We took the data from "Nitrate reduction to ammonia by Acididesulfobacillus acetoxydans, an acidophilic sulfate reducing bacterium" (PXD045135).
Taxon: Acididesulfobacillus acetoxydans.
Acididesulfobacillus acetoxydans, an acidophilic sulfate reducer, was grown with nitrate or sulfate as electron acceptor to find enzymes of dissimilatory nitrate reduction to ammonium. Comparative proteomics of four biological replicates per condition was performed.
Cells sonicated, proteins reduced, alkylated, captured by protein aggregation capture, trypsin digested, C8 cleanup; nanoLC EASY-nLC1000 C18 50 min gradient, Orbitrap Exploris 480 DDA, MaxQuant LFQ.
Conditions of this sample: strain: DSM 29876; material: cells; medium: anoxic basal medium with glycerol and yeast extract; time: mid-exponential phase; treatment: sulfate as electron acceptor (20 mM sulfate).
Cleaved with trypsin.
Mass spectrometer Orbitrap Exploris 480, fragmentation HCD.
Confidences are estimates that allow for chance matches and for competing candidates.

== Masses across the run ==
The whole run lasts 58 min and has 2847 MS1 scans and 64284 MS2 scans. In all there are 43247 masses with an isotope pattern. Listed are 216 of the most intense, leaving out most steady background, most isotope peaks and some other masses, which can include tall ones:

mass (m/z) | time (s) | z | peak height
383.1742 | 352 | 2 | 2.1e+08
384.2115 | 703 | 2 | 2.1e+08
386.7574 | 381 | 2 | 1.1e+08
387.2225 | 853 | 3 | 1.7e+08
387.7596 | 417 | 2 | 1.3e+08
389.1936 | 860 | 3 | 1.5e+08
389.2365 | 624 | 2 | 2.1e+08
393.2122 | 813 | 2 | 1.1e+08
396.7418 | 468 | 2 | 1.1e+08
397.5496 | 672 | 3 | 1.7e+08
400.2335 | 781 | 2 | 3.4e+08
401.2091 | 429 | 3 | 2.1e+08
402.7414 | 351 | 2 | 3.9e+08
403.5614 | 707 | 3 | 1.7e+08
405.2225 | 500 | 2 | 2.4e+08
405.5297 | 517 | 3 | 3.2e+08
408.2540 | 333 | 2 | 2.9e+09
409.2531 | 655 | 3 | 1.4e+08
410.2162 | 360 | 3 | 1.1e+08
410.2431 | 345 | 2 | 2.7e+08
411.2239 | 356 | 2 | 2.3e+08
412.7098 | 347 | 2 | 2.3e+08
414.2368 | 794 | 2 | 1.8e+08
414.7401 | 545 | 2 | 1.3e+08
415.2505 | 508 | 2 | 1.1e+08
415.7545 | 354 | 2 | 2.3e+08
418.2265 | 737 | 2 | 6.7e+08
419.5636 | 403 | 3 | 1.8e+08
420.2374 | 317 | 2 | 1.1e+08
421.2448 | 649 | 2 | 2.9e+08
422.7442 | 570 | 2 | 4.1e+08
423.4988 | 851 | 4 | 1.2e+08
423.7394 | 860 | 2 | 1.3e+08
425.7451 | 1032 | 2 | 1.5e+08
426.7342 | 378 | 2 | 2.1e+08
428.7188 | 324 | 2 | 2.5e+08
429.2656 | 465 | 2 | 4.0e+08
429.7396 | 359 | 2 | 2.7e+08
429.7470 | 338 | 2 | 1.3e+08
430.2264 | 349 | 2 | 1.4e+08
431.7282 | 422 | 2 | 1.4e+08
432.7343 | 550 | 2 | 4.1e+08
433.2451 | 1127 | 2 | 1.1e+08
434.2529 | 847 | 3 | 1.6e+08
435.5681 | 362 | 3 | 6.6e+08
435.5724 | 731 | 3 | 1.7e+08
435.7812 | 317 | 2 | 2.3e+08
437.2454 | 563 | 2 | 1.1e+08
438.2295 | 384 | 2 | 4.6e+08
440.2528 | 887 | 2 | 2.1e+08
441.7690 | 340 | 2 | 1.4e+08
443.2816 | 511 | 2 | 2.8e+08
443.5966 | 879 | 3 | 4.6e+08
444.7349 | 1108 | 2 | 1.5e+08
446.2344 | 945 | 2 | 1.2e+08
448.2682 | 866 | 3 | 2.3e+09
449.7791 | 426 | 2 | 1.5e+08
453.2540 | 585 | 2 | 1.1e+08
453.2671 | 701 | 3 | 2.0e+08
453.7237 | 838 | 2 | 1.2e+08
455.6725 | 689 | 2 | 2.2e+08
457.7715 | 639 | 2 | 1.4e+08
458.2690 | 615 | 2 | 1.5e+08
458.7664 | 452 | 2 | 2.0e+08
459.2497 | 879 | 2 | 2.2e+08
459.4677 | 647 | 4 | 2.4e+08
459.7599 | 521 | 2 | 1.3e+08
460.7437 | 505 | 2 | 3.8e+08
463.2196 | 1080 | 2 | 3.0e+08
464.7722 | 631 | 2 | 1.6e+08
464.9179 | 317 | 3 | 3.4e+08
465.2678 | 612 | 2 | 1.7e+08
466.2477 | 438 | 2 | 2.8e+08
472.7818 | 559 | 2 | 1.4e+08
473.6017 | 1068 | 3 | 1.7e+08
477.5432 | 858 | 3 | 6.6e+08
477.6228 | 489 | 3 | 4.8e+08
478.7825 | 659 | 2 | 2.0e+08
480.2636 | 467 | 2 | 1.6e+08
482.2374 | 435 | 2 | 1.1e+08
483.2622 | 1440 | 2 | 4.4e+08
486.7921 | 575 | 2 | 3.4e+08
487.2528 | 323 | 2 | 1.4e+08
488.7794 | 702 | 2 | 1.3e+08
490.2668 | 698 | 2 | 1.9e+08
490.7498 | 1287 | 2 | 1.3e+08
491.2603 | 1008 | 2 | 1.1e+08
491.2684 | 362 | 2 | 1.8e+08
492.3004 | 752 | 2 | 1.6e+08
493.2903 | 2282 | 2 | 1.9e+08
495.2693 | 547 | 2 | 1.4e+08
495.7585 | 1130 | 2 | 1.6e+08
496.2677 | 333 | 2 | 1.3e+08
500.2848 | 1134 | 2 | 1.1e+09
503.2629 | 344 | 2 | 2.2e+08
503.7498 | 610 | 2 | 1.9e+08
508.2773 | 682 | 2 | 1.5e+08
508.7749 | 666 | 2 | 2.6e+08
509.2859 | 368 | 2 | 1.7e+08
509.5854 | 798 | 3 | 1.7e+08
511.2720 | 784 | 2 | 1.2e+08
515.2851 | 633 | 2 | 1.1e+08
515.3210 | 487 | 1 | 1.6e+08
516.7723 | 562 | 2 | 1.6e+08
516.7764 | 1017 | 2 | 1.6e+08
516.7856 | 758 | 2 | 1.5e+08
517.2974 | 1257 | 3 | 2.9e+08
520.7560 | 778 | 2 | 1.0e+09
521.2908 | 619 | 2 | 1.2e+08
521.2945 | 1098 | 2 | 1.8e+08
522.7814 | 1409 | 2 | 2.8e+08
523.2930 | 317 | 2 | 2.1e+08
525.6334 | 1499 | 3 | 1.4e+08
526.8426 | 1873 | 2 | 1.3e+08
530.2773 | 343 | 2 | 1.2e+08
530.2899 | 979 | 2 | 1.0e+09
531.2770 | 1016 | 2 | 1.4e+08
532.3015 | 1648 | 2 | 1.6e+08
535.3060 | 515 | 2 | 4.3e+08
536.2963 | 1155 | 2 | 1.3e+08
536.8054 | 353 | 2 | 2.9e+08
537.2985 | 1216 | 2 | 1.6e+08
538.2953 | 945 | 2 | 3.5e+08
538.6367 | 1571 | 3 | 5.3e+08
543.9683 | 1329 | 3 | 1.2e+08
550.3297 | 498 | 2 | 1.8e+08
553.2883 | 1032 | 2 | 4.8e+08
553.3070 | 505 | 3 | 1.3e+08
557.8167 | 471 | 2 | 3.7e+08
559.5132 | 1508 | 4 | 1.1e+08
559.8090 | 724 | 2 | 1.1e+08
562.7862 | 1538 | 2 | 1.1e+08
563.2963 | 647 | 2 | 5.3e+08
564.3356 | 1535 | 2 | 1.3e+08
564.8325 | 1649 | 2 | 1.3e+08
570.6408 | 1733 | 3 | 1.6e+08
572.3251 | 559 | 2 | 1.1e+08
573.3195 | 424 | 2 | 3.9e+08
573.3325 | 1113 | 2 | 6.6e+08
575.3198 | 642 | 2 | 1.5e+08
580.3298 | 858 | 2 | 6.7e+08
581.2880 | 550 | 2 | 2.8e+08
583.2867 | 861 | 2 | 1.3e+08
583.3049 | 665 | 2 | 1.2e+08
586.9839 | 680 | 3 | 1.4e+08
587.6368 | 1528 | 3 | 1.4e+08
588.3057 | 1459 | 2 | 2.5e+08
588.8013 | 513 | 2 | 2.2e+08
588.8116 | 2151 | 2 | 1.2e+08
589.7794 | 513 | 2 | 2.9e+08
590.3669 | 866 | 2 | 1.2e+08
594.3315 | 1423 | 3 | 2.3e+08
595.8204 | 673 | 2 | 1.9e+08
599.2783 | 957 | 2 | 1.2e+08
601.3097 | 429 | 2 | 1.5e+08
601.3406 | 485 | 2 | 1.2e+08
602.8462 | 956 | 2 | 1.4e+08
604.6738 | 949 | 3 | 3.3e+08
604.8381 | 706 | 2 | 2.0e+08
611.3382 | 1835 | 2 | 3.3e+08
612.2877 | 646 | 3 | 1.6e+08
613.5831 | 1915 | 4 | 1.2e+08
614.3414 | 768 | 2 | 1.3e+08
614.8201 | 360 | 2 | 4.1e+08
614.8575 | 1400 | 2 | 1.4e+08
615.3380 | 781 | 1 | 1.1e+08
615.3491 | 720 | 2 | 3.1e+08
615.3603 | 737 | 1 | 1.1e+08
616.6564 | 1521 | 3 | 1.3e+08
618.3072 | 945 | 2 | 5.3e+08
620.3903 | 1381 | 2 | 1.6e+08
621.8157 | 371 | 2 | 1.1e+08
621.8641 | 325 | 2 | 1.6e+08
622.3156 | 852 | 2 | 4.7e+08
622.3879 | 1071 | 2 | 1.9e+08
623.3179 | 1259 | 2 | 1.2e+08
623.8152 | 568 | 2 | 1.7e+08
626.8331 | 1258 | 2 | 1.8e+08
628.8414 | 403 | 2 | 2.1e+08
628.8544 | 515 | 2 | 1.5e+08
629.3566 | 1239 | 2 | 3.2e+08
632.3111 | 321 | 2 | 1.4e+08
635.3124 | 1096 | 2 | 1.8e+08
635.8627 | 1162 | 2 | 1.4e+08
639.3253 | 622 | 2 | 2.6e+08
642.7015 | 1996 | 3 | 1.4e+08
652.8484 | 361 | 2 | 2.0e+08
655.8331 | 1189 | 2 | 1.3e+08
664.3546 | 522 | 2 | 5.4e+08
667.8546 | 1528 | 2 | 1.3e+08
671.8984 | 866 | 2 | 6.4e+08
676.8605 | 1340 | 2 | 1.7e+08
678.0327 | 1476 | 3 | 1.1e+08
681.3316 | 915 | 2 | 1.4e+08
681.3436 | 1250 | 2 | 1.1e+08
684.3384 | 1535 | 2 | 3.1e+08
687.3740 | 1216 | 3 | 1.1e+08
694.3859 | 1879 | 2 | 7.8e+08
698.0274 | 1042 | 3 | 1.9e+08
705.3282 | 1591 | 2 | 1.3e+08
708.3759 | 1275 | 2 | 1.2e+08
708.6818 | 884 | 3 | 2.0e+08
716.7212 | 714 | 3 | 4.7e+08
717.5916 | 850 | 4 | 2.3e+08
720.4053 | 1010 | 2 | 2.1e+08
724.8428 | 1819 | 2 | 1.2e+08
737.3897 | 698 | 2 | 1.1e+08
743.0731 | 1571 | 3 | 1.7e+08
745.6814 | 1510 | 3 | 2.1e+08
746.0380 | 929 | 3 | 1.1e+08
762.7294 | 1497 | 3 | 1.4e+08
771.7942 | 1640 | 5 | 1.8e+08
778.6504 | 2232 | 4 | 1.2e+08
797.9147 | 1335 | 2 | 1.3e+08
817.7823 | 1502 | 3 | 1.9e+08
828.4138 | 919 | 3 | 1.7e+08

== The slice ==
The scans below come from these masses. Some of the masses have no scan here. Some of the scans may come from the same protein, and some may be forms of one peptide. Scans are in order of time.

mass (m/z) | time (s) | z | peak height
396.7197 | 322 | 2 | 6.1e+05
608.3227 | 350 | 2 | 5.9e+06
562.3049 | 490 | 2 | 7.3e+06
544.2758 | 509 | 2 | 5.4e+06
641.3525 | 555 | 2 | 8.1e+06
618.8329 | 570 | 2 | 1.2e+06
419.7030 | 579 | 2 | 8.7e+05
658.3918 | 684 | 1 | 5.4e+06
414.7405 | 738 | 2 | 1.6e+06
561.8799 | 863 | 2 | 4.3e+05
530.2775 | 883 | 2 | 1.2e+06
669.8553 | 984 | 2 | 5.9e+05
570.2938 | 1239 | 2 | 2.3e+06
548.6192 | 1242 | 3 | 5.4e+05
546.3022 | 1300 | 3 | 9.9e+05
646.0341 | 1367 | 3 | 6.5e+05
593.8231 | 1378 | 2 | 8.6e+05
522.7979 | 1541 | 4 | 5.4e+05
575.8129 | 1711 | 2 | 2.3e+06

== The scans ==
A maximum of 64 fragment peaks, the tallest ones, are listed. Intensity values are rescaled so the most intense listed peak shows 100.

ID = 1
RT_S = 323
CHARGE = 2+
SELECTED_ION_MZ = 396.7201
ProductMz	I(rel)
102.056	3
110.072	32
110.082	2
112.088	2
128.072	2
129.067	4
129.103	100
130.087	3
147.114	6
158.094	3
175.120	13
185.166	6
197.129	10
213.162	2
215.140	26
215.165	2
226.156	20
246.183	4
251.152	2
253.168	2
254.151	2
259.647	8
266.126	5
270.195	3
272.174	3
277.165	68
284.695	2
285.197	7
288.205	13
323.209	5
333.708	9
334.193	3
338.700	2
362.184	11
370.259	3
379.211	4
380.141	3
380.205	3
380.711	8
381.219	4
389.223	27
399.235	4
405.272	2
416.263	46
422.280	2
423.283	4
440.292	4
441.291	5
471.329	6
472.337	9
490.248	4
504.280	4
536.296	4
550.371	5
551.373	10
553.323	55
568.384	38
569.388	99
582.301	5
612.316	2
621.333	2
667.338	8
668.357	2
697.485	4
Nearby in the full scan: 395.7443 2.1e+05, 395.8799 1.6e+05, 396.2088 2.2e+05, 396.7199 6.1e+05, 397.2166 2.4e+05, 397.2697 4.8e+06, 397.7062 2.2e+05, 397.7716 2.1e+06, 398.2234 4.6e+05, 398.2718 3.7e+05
Candidate sequences: unknown

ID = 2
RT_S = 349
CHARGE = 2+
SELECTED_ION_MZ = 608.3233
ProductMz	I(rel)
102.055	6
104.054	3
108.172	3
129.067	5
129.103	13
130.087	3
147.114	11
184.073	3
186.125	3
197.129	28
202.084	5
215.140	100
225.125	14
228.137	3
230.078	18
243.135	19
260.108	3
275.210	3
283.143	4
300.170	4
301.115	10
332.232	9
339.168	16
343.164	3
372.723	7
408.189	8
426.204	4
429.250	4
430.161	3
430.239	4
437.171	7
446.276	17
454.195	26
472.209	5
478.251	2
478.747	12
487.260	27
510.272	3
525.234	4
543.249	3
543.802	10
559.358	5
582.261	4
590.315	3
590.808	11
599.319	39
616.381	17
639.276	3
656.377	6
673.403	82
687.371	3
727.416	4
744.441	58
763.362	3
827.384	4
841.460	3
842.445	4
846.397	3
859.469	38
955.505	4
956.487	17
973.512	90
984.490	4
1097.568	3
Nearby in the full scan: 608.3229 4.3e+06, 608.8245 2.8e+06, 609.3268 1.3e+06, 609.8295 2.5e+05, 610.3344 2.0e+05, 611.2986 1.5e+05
Candidate sequences:
- EINDAGGINGKK (0.99)
Protein: Leu/Ile/Val-binding protein family signature (DEACI_1260, A0A8S0XVU6)
Peak identities:
ion	m/z
a1	102.055
internal AG	129.067
y1-H2O	129.103
y1-NH3	130.087
y1	147.114
internal GK	186.125
internal ND-CO	202.084
a2	215.140
b2-H2O	225.125
internal IN	228.137
internal ND	230.078
b2	243.135
y2	275.210
internal NGK	300.170
internal NDA	301.115
y3	332.232
b3-H2O	339.168
internal IND	343.164
y8^2+	372.723
y4-NH3	429.250
y9^2+	430.239
y4	446.276
b4-H2O	454.195
b4	472.209
y10-H2O^2+	478.251
y10-NH3^2+	478.747
y10^2+	487.260
b5-H2O	525.234
b5	543.249
y11^2+	543.802
y5	559.358
b6-H2O	582.261
p-H2O^2+	599.319
y6	616.381
b7-H2O	639.276
y7-NH3	656.377
y7	673.403
y8-NH3	727.416
y8	744.441
y9-H2O	841.460
y9-NH3	842.445
y9	859.469
y10-H2O	955.505
y10-NH3	956.487
y10	973.512

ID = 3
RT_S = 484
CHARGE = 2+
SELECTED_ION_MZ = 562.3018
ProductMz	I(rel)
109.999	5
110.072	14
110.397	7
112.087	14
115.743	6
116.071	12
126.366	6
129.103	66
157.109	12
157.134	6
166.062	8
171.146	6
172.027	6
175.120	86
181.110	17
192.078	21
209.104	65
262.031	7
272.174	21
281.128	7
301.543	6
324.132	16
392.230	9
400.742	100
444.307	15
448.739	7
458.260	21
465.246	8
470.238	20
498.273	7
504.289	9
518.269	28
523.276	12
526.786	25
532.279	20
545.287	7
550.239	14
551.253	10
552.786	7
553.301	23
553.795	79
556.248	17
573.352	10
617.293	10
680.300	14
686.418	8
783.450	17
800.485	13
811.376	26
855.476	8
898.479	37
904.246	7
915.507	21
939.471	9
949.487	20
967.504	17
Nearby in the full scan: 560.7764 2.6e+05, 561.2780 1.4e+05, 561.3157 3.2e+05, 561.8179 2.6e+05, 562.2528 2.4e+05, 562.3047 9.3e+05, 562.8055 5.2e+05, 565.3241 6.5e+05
Candidate sequences:
- AHDNLELRR (0.90)
Protein: D-alanine--D-alanine ligase (ddl, A0A8S0VXI6)
Peak identities:
ion	m/z
immonium H	110.072
immonium R-NH3	112.087
y1-H2O	157.109
y1	175.120
a2	181.110
b2	209.104
b3	324.132
y6-NH3^2+	392.230
y6^2+	400.742
y3	444.307
y7^2+	458.260
y8-NH3^2+	518.269
y8^2+	526.786
b5	551.253
p-H2O^2+	553.301
p-NH3^2+	553.795
y4	573.352
b6	680.300
y6-NH3	783.450
y6	800.485
y7-NH3	898.479
y7	915.507
b8	949.487

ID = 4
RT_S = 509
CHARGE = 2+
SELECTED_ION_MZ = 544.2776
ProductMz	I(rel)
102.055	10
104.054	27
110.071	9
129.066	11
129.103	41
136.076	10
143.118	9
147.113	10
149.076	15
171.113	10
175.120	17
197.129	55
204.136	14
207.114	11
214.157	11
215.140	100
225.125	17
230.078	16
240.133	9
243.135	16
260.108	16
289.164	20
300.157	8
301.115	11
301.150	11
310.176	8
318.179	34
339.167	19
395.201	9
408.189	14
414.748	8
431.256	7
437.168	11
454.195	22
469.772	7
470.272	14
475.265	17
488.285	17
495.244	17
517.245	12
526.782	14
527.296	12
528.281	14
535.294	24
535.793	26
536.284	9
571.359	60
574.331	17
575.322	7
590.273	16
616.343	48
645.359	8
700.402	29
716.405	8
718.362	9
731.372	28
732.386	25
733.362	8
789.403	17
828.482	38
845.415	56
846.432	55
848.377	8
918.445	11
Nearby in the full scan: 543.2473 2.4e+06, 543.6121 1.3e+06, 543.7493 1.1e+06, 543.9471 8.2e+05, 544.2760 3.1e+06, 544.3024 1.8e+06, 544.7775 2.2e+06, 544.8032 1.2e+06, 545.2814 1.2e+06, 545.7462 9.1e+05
Against scan 2, this peptide measures about 128.09 Da lighter. The peaks in common include scan 2's b2 and y1. Moved by the same mass: that scan's y3 to 204.136 (y2 here), y4 to 318.179 (y3 here), y6 to 488.285 (y5 here), y8 to 616.343 (y7 here), y9 to 731.372 (y8 here).
Candidate sequences:
- EINDAGGINGK (0.99)
Protein: Leu/Ile/Val-binding protein family signature (DEACI_1260, A0A8S0XVU6)
Peak identities:
ion	m/z
a1	102.055
y1-H2O	129.103
y1	147.113
y2	204.136
a2	215.140
b2-H2O	225.125
b2	243.135
internal NDA	301.115
y3-NH3	301.150
y3	318.179
b3-H2O	339.167
b4-H2O	454.195
y5	488.285
y6-NH3	528.281
y7	616.343
y8	731.372
y9	845.415

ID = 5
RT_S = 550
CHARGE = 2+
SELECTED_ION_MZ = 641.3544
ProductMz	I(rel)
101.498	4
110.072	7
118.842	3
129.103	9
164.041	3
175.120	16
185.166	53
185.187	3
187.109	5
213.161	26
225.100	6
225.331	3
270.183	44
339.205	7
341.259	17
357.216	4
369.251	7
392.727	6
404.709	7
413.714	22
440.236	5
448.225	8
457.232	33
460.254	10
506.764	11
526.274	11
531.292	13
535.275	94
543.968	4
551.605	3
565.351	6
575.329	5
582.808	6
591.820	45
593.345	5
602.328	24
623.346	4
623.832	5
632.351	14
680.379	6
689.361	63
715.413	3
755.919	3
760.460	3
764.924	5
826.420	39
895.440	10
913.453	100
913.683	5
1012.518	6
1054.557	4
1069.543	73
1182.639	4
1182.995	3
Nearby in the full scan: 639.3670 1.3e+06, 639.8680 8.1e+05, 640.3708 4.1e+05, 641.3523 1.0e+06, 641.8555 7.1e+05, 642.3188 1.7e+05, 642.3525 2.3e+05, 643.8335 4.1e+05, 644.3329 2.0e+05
Candidate sequences:
- VIGVSHSAAGVER (0.99)
Protein: L-erythro-3,5-diaminohexanoate dehydrogenase (DEACI_2072, A0A8S0XBM3)
Peak identities:
ion	m/z
immonium H	110.072
y1	175.120
a2	185.166
internal VS	187.109
b2	213.161
internal SH	225.100
b3	270.183
a4	341.259
internal IGVS	357.216
b4	369.251
y8-H2O^2+	404.709
y8^2+	413.714
b10^2+	440.236
y9-H2O^2+	448.225
y9^2+	457.232
y4	460.254
y10^2+	506.764
y11-H2O^2+	526.274
y5	531.292
y11^2+	535.275
a6	565.351
b6-H2O	575.329
y12-H2O^2+	582.808
y12^2+	591.820
b6	593.345
y6	602.328
p-H2O^2+	632.351
b7	680.379
y7	689.361
y8	826.420
y9-H2O	895.440
y9	913.453
y10	1012.518
y11	1069.543
y12	1182.639

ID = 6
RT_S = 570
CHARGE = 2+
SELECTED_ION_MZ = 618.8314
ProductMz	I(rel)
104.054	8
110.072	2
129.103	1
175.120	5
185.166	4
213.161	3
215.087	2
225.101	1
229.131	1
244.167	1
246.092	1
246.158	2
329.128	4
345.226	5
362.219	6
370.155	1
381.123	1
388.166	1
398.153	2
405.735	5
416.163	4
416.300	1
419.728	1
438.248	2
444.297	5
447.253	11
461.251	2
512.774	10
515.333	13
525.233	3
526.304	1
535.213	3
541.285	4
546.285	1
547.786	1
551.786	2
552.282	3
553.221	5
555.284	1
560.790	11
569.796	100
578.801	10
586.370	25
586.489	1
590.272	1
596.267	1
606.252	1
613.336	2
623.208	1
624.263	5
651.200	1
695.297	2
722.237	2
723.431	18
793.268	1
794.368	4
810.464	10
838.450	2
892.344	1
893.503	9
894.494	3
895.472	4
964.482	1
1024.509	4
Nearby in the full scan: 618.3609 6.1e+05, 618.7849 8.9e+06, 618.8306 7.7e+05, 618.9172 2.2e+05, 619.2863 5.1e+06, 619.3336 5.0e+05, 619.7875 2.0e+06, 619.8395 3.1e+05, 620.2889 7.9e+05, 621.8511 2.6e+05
Candidate sequences:
- VLEGPQSGPQPK (0.90)
Protein: RNA polymerase sigma factor 54 interaction domain protein (DEACI_0291, A0A8S0W9Y9)
Peak identities:
ion	m/z
y1-H2O	129.103
a2	185.166
b2	213.161
y2	244.167
y8^2+	419.728
y5	526.304
y11-NH3^2+	560.790
y6	613.336
y8	838.450
y9	895.472
y10	1024.509

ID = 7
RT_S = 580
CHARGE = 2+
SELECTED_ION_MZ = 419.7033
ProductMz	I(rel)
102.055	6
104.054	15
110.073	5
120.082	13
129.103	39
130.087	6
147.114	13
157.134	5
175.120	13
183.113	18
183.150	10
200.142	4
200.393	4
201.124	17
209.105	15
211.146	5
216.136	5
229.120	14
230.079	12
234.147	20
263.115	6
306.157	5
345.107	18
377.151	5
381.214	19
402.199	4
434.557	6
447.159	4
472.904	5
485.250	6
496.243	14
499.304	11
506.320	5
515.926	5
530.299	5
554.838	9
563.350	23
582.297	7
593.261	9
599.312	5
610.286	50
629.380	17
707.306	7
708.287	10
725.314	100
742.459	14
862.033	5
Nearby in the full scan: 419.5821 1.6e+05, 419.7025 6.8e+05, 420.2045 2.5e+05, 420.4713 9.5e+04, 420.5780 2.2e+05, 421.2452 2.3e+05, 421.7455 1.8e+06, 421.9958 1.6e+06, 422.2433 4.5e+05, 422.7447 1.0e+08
Candidate sequences:
- LDNDFSK (0.99)
Protein: L-erythro-3,5-diaminohexanoate dehydrogenase (DEACI_2072, A0A8S0XBM3)
Peak identities:
ion	m/z
immonium F	120.082
y1-H2O	129.103
y1-NH3	130.087
y1	147.114
a2	201.124
y2-H2O	216.136
b2	229.120
internal DN	230.079
y2	234.147
internal DND	345.107
internal NDF	377.151
y3	381.214
y4	496.243
y5-NH3	593.261
y5	610.286
y6-H2O	707.306
y6-NH3	708.287
y6	725.314

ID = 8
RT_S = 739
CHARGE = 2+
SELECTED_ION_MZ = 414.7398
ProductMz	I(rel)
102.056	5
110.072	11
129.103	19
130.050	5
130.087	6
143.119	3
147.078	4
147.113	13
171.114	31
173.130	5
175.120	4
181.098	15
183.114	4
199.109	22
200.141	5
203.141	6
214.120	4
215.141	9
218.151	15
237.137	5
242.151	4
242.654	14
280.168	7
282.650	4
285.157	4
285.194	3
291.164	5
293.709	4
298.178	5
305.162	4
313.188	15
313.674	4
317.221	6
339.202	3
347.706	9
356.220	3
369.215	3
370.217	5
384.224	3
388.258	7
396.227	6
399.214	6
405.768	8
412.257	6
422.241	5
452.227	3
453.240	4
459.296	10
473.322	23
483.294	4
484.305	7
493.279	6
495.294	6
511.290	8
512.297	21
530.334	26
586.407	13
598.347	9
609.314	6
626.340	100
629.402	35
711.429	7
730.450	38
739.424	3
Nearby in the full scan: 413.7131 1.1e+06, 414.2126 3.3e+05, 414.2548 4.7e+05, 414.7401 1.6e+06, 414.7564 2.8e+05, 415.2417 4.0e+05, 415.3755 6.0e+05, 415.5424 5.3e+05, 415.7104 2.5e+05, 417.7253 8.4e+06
Candidate sequences:
- ARNGLNIA (0.90)
Protein: D-tagatose-1,6-bisphosphate aldolase subunit GatY (DEACI_0378, A0A8S0WVP0)
Peak identities:
ion	m/z
y2	203.141
internal NGL	285.157
b6-NH3^2+	305.162
b6^2+	313.674
b7^2+	370.217
b4	399.214
y4-H2O	412.257
a5	484.305
b5	512.297
a6	598.347
b6-NH3	609.314
b6	626.340
a7	711.429
b7	739.424

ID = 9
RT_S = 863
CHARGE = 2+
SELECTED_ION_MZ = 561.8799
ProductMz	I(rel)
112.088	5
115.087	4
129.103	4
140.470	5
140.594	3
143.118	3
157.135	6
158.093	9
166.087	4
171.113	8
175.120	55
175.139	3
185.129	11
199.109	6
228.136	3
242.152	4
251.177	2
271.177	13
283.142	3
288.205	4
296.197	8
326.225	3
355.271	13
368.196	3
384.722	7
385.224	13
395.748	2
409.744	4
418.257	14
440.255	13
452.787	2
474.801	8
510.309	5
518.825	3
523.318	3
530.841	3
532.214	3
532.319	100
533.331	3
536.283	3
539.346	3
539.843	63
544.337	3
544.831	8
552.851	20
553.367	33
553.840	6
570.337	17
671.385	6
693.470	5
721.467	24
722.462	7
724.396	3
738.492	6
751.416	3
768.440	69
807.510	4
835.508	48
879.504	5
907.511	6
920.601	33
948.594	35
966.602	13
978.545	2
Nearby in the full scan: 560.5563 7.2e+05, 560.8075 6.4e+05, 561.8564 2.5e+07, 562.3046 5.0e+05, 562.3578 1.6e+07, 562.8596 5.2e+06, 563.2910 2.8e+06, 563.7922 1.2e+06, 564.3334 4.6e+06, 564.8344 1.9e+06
Candidate sequences: not identified

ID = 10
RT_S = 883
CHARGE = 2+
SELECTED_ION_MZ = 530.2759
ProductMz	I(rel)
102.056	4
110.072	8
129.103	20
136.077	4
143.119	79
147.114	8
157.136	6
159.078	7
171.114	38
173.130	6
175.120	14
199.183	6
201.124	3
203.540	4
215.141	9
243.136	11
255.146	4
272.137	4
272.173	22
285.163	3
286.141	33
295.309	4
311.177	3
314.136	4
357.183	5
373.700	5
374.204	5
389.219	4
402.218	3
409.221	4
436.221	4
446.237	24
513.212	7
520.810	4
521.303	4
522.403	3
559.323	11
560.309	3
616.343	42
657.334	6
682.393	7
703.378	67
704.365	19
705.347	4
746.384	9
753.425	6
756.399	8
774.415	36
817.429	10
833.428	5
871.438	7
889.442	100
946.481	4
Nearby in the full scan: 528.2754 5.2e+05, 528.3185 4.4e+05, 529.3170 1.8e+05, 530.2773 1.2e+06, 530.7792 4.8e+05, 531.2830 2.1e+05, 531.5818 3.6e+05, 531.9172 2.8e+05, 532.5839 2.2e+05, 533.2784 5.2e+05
Candidate sequences:
- AVDASGLGRVD (0.99)
Protein: D-alanine--D-alanine ligase (ddl, A0A8S0VXI6)
Peak identities:
ion	m/z
a2	143.119
internal AS	159.078
b2	171.114
b3	286.141
y3	389.219
y9-H2O^2+	436.221
y4	446.237
y5	559.323
y6	616.343
y7	703.378
y8-H2O	756.399
y8	774.415
y9-H2O	871.438
y9	889.442

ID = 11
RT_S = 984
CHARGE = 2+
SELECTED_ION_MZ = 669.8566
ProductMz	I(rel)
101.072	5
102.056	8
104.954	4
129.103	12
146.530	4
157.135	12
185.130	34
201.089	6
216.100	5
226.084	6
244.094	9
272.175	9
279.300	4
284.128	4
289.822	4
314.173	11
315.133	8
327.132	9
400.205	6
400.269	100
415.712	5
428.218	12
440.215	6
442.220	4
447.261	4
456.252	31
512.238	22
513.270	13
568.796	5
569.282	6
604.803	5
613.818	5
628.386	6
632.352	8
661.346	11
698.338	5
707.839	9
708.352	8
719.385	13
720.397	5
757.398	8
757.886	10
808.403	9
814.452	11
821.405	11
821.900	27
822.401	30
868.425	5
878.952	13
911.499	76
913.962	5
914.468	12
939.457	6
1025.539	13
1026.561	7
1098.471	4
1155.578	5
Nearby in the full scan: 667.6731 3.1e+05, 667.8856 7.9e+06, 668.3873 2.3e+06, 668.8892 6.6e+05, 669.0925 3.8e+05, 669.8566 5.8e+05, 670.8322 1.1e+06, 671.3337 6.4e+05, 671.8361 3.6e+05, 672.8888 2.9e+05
Candidate sequences:
- LAENPGEIDPRK (0.99)
Protein: D-tagatose-1,6-bisphosphate aldolase subunit GatY (DEACI_0378, A0A8S0WVP0)
Peak identities:
ion	m/z
immonium E	102.056
y1-H2O	129.103
a2	157.135
b2	185.130
internal AE	201.089
internal EN-CO	216.100
internal EN-H2O	226.084
internal EN	244.094
internal PGE	284.128
b3	314.173
internal AEN	315.133
y3	400.269
b4	428.218
y8^2+	456.252
internal PGEID	512.238
y9^2+	513.270
y10-H2O^2+	568.796
y10-NH3^2+	569.282
y11-NH3^2+	604.803
y5	628.386
p-NH3^2+	661.346
y7	814.452
y8	911.499
b9	939.457
y9	1025.539

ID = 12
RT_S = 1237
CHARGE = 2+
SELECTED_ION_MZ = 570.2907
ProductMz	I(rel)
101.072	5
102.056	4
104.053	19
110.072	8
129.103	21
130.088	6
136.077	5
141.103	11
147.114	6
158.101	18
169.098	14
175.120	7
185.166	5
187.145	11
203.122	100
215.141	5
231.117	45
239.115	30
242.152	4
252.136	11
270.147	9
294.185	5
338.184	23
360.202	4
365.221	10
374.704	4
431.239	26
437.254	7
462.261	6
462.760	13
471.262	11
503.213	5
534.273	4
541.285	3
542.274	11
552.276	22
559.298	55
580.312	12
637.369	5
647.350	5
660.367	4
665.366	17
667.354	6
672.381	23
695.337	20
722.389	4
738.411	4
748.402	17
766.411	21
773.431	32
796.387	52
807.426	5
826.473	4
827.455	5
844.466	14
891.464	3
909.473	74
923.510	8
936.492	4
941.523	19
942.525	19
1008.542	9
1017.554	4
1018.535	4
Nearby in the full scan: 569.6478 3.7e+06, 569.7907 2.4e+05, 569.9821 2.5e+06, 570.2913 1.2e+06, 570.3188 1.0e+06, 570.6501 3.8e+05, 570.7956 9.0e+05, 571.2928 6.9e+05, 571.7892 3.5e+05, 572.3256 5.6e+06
Candidate sequences:
- MVITDSQAFK (0.90)
Protein: Small GTP-binding protein (DEACI_0837, A0A8S0Y209)
Peak identities:
ion	m/z
immonium Q	101.072
immonium M	104.053
y1-H2O	129.103
y1-NH3	130.088
y1	147.114
a2	203.122
b2	231.117
y2	294.185
y3	365.221
y5	580.312
y6	695.337
y7	796.387
y8-H2O	891.464
y8	909.473
y9	1008.542
Probable second peptide in the scan: THVVDLTPATIQANAR (3+), giving y1 175.120, b2 239.115, b3 338.184, y3 360.202, y4 431.239, b4 437.254, y5 559.298, b6 665.366, y6 672.381, b7 766.411, y7 773.431, y8 844.466, y9 941.523

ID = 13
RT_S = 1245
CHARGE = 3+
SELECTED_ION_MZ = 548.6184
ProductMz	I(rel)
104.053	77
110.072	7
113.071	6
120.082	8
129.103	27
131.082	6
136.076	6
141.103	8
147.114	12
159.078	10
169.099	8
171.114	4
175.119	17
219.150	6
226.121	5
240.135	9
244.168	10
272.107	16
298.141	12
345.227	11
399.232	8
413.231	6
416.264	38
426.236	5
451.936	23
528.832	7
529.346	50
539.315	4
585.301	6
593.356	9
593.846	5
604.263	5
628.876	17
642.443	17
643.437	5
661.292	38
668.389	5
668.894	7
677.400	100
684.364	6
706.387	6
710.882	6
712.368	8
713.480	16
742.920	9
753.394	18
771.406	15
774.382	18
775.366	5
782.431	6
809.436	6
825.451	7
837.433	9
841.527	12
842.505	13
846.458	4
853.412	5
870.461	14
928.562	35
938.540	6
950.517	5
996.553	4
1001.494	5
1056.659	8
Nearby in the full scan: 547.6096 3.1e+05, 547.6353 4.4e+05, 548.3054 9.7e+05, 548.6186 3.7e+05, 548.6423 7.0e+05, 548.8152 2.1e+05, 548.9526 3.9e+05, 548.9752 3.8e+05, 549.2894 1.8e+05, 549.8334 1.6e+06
Candidate sequences:
- GREIEVSVLGNDEAR (0.99)
Protein: D-alanine--D-alanine ligase (ddl, A0A8S0VXI6)
Peak identities:
ion	m/z
y1	175.119
b5	585.301
y5	604.263
y6	661.292
b6	684.364
b7-H2O	753.394
b7	771.406
y7	774.382
b8	870.461
Probable second peptide in the scan: GTMPAEKSQALIAAVR (3+), giving b2 159.078, y3 345.227, y4 416.264, y5 529.346, y8 841.527, y9 928.562, y10 1056.659

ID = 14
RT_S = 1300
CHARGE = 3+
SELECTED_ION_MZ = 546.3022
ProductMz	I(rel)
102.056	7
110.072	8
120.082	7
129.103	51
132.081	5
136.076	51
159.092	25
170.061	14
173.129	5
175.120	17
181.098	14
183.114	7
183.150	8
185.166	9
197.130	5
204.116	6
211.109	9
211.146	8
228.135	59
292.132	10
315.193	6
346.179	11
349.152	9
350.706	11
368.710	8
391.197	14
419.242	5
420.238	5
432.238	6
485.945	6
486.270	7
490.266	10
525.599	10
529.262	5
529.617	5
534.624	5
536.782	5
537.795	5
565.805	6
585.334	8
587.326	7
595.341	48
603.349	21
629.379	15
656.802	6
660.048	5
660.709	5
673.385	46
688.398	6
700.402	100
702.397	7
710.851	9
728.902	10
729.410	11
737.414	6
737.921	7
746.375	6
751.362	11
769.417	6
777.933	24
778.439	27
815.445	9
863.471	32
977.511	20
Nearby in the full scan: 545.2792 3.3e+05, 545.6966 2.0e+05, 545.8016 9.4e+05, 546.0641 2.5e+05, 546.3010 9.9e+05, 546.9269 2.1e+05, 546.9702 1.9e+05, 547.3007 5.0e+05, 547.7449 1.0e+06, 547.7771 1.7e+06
Candidate sequences:
- YQGVPKLDYERLR (0.90)
Protein: D-tagatose-1,6-bisphosphate aldolase subunit GatY (DEACI_0378, A0A8S0WVP0)
Peak identities:
ion	m/z
immonium E	102.056
immonium Y	136.076
y1	175.120
b2	292.132
b3	349.152
y5^2+	368.710
y9^2+	595.341
y11^2+	673.385
y12-NH3^2+	728.902
y12-NH3^2+ iso1	729.410
y12^2+	737.414
y12^2+ iso1	737.921
internal PKLDYE	746.375
Probable second peptide in the scan: INYPLVSER (2+), giving b2 228.135, b3 391.197, y4 490.266, y5 603.349, b6 700.402, y7 863.471, y8 977.511

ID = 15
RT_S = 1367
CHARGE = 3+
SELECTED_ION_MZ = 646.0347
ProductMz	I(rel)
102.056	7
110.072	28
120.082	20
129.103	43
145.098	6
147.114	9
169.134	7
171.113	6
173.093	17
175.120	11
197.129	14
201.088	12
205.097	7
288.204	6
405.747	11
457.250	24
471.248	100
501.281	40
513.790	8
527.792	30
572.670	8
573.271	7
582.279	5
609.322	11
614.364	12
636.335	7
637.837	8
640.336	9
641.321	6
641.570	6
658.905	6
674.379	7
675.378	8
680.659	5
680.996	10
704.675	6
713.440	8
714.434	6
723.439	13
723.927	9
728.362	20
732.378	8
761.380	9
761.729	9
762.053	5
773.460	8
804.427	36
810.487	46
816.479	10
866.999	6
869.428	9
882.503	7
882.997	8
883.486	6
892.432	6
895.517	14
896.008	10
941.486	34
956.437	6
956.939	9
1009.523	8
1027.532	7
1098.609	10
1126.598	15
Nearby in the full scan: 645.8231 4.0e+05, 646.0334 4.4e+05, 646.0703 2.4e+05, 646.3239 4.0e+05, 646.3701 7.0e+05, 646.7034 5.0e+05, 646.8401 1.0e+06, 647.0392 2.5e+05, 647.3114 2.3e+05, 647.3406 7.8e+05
Candidate sequences:
- TAAANRFPPTVPVIPASAR (0.90)
Protein: Small GTP-binding protein (DEACI_0837, A0A8S0Y209)
Peak identities:
ion	m/z
immonium F	120.082
a2	145.098
b2	173.093
y1	175.120
y8^2+	405.747
y5	501.281
y6	614.364
y7	713.440
b7	732.378
y8	810.487
y17^2+	882.503
y17^2+ iso1	882.997
b10-H2O	1009.523
b10	1027.532
a11	1098.609
b11	1126.598

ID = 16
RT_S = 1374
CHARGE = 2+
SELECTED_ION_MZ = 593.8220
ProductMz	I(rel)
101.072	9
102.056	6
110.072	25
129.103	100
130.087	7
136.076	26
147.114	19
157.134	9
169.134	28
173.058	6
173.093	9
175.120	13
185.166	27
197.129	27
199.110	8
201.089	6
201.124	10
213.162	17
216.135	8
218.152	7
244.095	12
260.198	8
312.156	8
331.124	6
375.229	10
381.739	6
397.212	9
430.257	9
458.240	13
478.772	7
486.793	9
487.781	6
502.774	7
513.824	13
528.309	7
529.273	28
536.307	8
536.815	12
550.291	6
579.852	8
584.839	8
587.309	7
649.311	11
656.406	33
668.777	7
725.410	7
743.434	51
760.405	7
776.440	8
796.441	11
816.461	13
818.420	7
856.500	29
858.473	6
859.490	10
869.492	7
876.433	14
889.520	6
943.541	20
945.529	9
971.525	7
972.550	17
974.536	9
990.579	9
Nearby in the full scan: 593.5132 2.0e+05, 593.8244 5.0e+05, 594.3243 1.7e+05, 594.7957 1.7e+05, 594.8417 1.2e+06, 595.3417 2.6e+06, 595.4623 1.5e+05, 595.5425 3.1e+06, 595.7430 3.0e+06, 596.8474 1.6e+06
Candidate sequences:
- GDASLSPAIDLK (0.99)
Protein: L-erythro-3,5-diaminohexanoate dehydrogenase (DEACI_2072, A0A8S0XBM3)
Peak identities:
ion	m/z
y1-H2O	129.103
y1-NH3	130.087
y1	147.114
b2	173.058
b3	244.095
y2	260.198
b4	331.124
y3	375.229
internal PAID	397.212
y6	656.406
y7-H2O	725.410
y7	743.434
y8	856.500
y9	943.541

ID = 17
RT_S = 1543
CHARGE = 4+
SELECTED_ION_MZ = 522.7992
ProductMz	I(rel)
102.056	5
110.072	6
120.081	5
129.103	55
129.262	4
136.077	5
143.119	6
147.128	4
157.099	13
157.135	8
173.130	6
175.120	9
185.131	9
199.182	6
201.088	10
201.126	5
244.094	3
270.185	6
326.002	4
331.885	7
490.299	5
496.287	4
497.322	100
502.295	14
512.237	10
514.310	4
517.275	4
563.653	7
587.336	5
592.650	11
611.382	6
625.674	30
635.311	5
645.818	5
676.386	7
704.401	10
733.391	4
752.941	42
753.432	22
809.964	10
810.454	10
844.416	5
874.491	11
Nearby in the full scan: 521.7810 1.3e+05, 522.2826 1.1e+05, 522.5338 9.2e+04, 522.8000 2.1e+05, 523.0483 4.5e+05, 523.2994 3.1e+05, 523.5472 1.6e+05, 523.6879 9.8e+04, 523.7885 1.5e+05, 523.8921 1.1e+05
Candidate sequences:
- GVLAENPGEIDPRKVLGPAR (0.99)
Protein: D-tagatose-1,6-bisphosphate aldolase subunit GatY (DEACI_0378, A0A8S0WVP0)
Peak identities:
ion	m/z
immonium E	102.056
a2	129.103
b2	157.099
internal LA-CO	157.135
y1	175.120
internal LA	185.131
internal AE	201.088
internal EN	244.094
b3	270.185
y9^3+	331.885
y5-NH3	496.287
y9^2+	497.322
y14^3+	502.295
internal PGEID	512.237
b16^3+	563.653
y11^2+	611.382
y14^2+	752.941
y15^2+	809.964
y16^2+	874.491

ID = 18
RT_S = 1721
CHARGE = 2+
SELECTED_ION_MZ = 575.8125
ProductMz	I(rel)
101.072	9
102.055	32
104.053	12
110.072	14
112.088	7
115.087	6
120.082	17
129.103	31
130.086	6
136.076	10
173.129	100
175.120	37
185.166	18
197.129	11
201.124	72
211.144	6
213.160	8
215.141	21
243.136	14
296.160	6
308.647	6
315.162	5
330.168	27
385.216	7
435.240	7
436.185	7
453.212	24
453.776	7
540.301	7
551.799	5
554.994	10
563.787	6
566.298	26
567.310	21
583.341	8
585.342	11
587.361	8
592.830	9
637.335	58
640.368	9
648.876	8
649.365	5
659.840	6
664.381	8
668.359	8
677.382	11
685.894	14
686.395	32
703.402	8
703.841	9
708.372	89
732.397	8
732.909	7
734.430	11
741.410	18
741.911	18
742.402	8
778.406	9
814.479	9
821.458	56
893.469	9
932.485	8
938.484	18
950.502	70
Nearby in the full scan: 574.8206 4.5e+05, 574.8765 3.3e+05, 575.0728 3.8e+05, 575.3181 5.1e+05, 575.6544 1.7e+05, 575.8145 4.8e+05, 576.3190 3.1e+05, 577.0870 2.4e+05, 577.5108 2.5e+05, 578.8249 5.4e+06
Candidate sequences:
- SLELAAIYDR (0.99)
Protein: D-alanine--D-alanine ligase (ddl, A0A8S0VXI6)
Peak identities:
ion	m/z
immonium E	102.055
immonium R-NH3	112.088
immonium Y	136.076
a2	173.129
y1	175.120
b2	201.124
internal LE-CO	215.141
internal LE	243.136
b3	330.168
y3-NH3	436.185
y3	453.212
y4	566.298
y5	637.335
y6	708.372
y7	821.458
y8-H2O	932.485
y8	950.502

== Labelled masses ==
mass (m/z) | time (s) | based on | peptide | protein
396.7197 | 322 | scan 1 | unlabelled | -
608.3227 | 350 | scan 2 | EINDAGGINGKK | Leu/Ile/Val-binding protein family signature (A0A8S0XVU6)
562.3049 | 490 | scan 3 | AHDNLELRR | ddl
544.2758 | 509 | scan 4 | EINDAGGINGK | Leu/Ile/Val-binding protein family signature (A0A8S0XVU6)
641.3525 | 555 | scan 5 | VIGVSHSAAGVER | L-erythro-3,5-diaminohexanoate dehydrogenase (A0A8S0XBM3)
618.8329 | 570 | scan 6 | VLEGPQSGPQPK | RNA polymerase sigma factor 54 interaction domain protein (A0A8S0W9Y9)
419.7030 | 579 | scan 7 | LDNDFSK | L-erythro-3,5-diaminohexanoate dehydrogenase (A0A8S0XBM3)
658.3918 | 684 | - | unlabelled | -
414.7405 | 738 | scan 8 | ARNGLNIA | D-tagatose-1,6-bisphosphate aldolase subunit GatY (A0A8S0WVP0)
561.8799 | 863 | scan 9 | unlabelled | -
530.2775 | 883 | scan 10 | AVDASGLGRVD | ddl
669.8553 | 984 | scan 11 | LAENPGEIDPRK | D-tagatose-1,6-bisphosphate aldolase subunit GatY (A0A8S0WVP0)
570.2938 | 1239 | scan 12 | MVITDSQAFK | Small GTP-binding protein (A0A8S0Y209)
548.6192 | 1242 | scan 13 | GREIEVSVLGNDEAR | ddl
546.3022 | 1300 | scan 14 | YQGVPKLDYERLR | D-tagatose-1,6-bisphosphate aldolase subunit GatY (A0A8S0WVP0)
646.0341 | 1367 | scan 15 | TAAANRFPPTVPVIPASAR | Small GTP-binding protein (A0A8S0Y209)
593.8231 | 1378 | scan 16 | GDASLSPAIDLK | L-erythro-3,5-diaminohexanoate dehydrogenase (A0A8S0XBM3)
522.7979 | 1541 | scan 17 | GVLAENPGEIDPRKVLGPAR | D-tagatose-1,6-bisphosphate aldolase subunit GatY (A0A8S0WVP0)
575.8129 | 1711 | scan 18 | SLELAAIYDR | ddl

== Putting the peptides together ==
- Scans 2 and 4: 2 peptides of Leu/Ile/Val-binding protein family signature (DEACI_1260, A0A8S0XVU6). These scans cover residues 73-84 of its 389 residues.
- Scans 3, 10, 13 and 18: 4 peptides of D-alanine--D-alanine ligase (ddl, A0A8S0VXI6). These scans cover residues 207-225, 235-249 and 300-310 of its 373 residues.
- Scans 5, 7 and 16: 3 peptides of L-erythro-3,5-diaminohexanoate dehydrogenase (DEACI_2072, A0A8S0XBM3). These scans cover residues 26-32, 104-115 and 222-234 of its 352 residues.
- Scans 8, 11, 14 and 17: 4 peptides of D-tagatose-1,6-bisphosphate aldolase subunit GatY (DEACI_0378, A0A8S0WVP0). These scans cover residues 183-195, 245-264 and 284-291 of its 291 residues.
- Scans 12 and 15: 2 peptides of Small GTP-binding protein (DEACI_0837, A0A8S0Y209). These scans cover residues 207-225 and 315-324 of its 498 residues.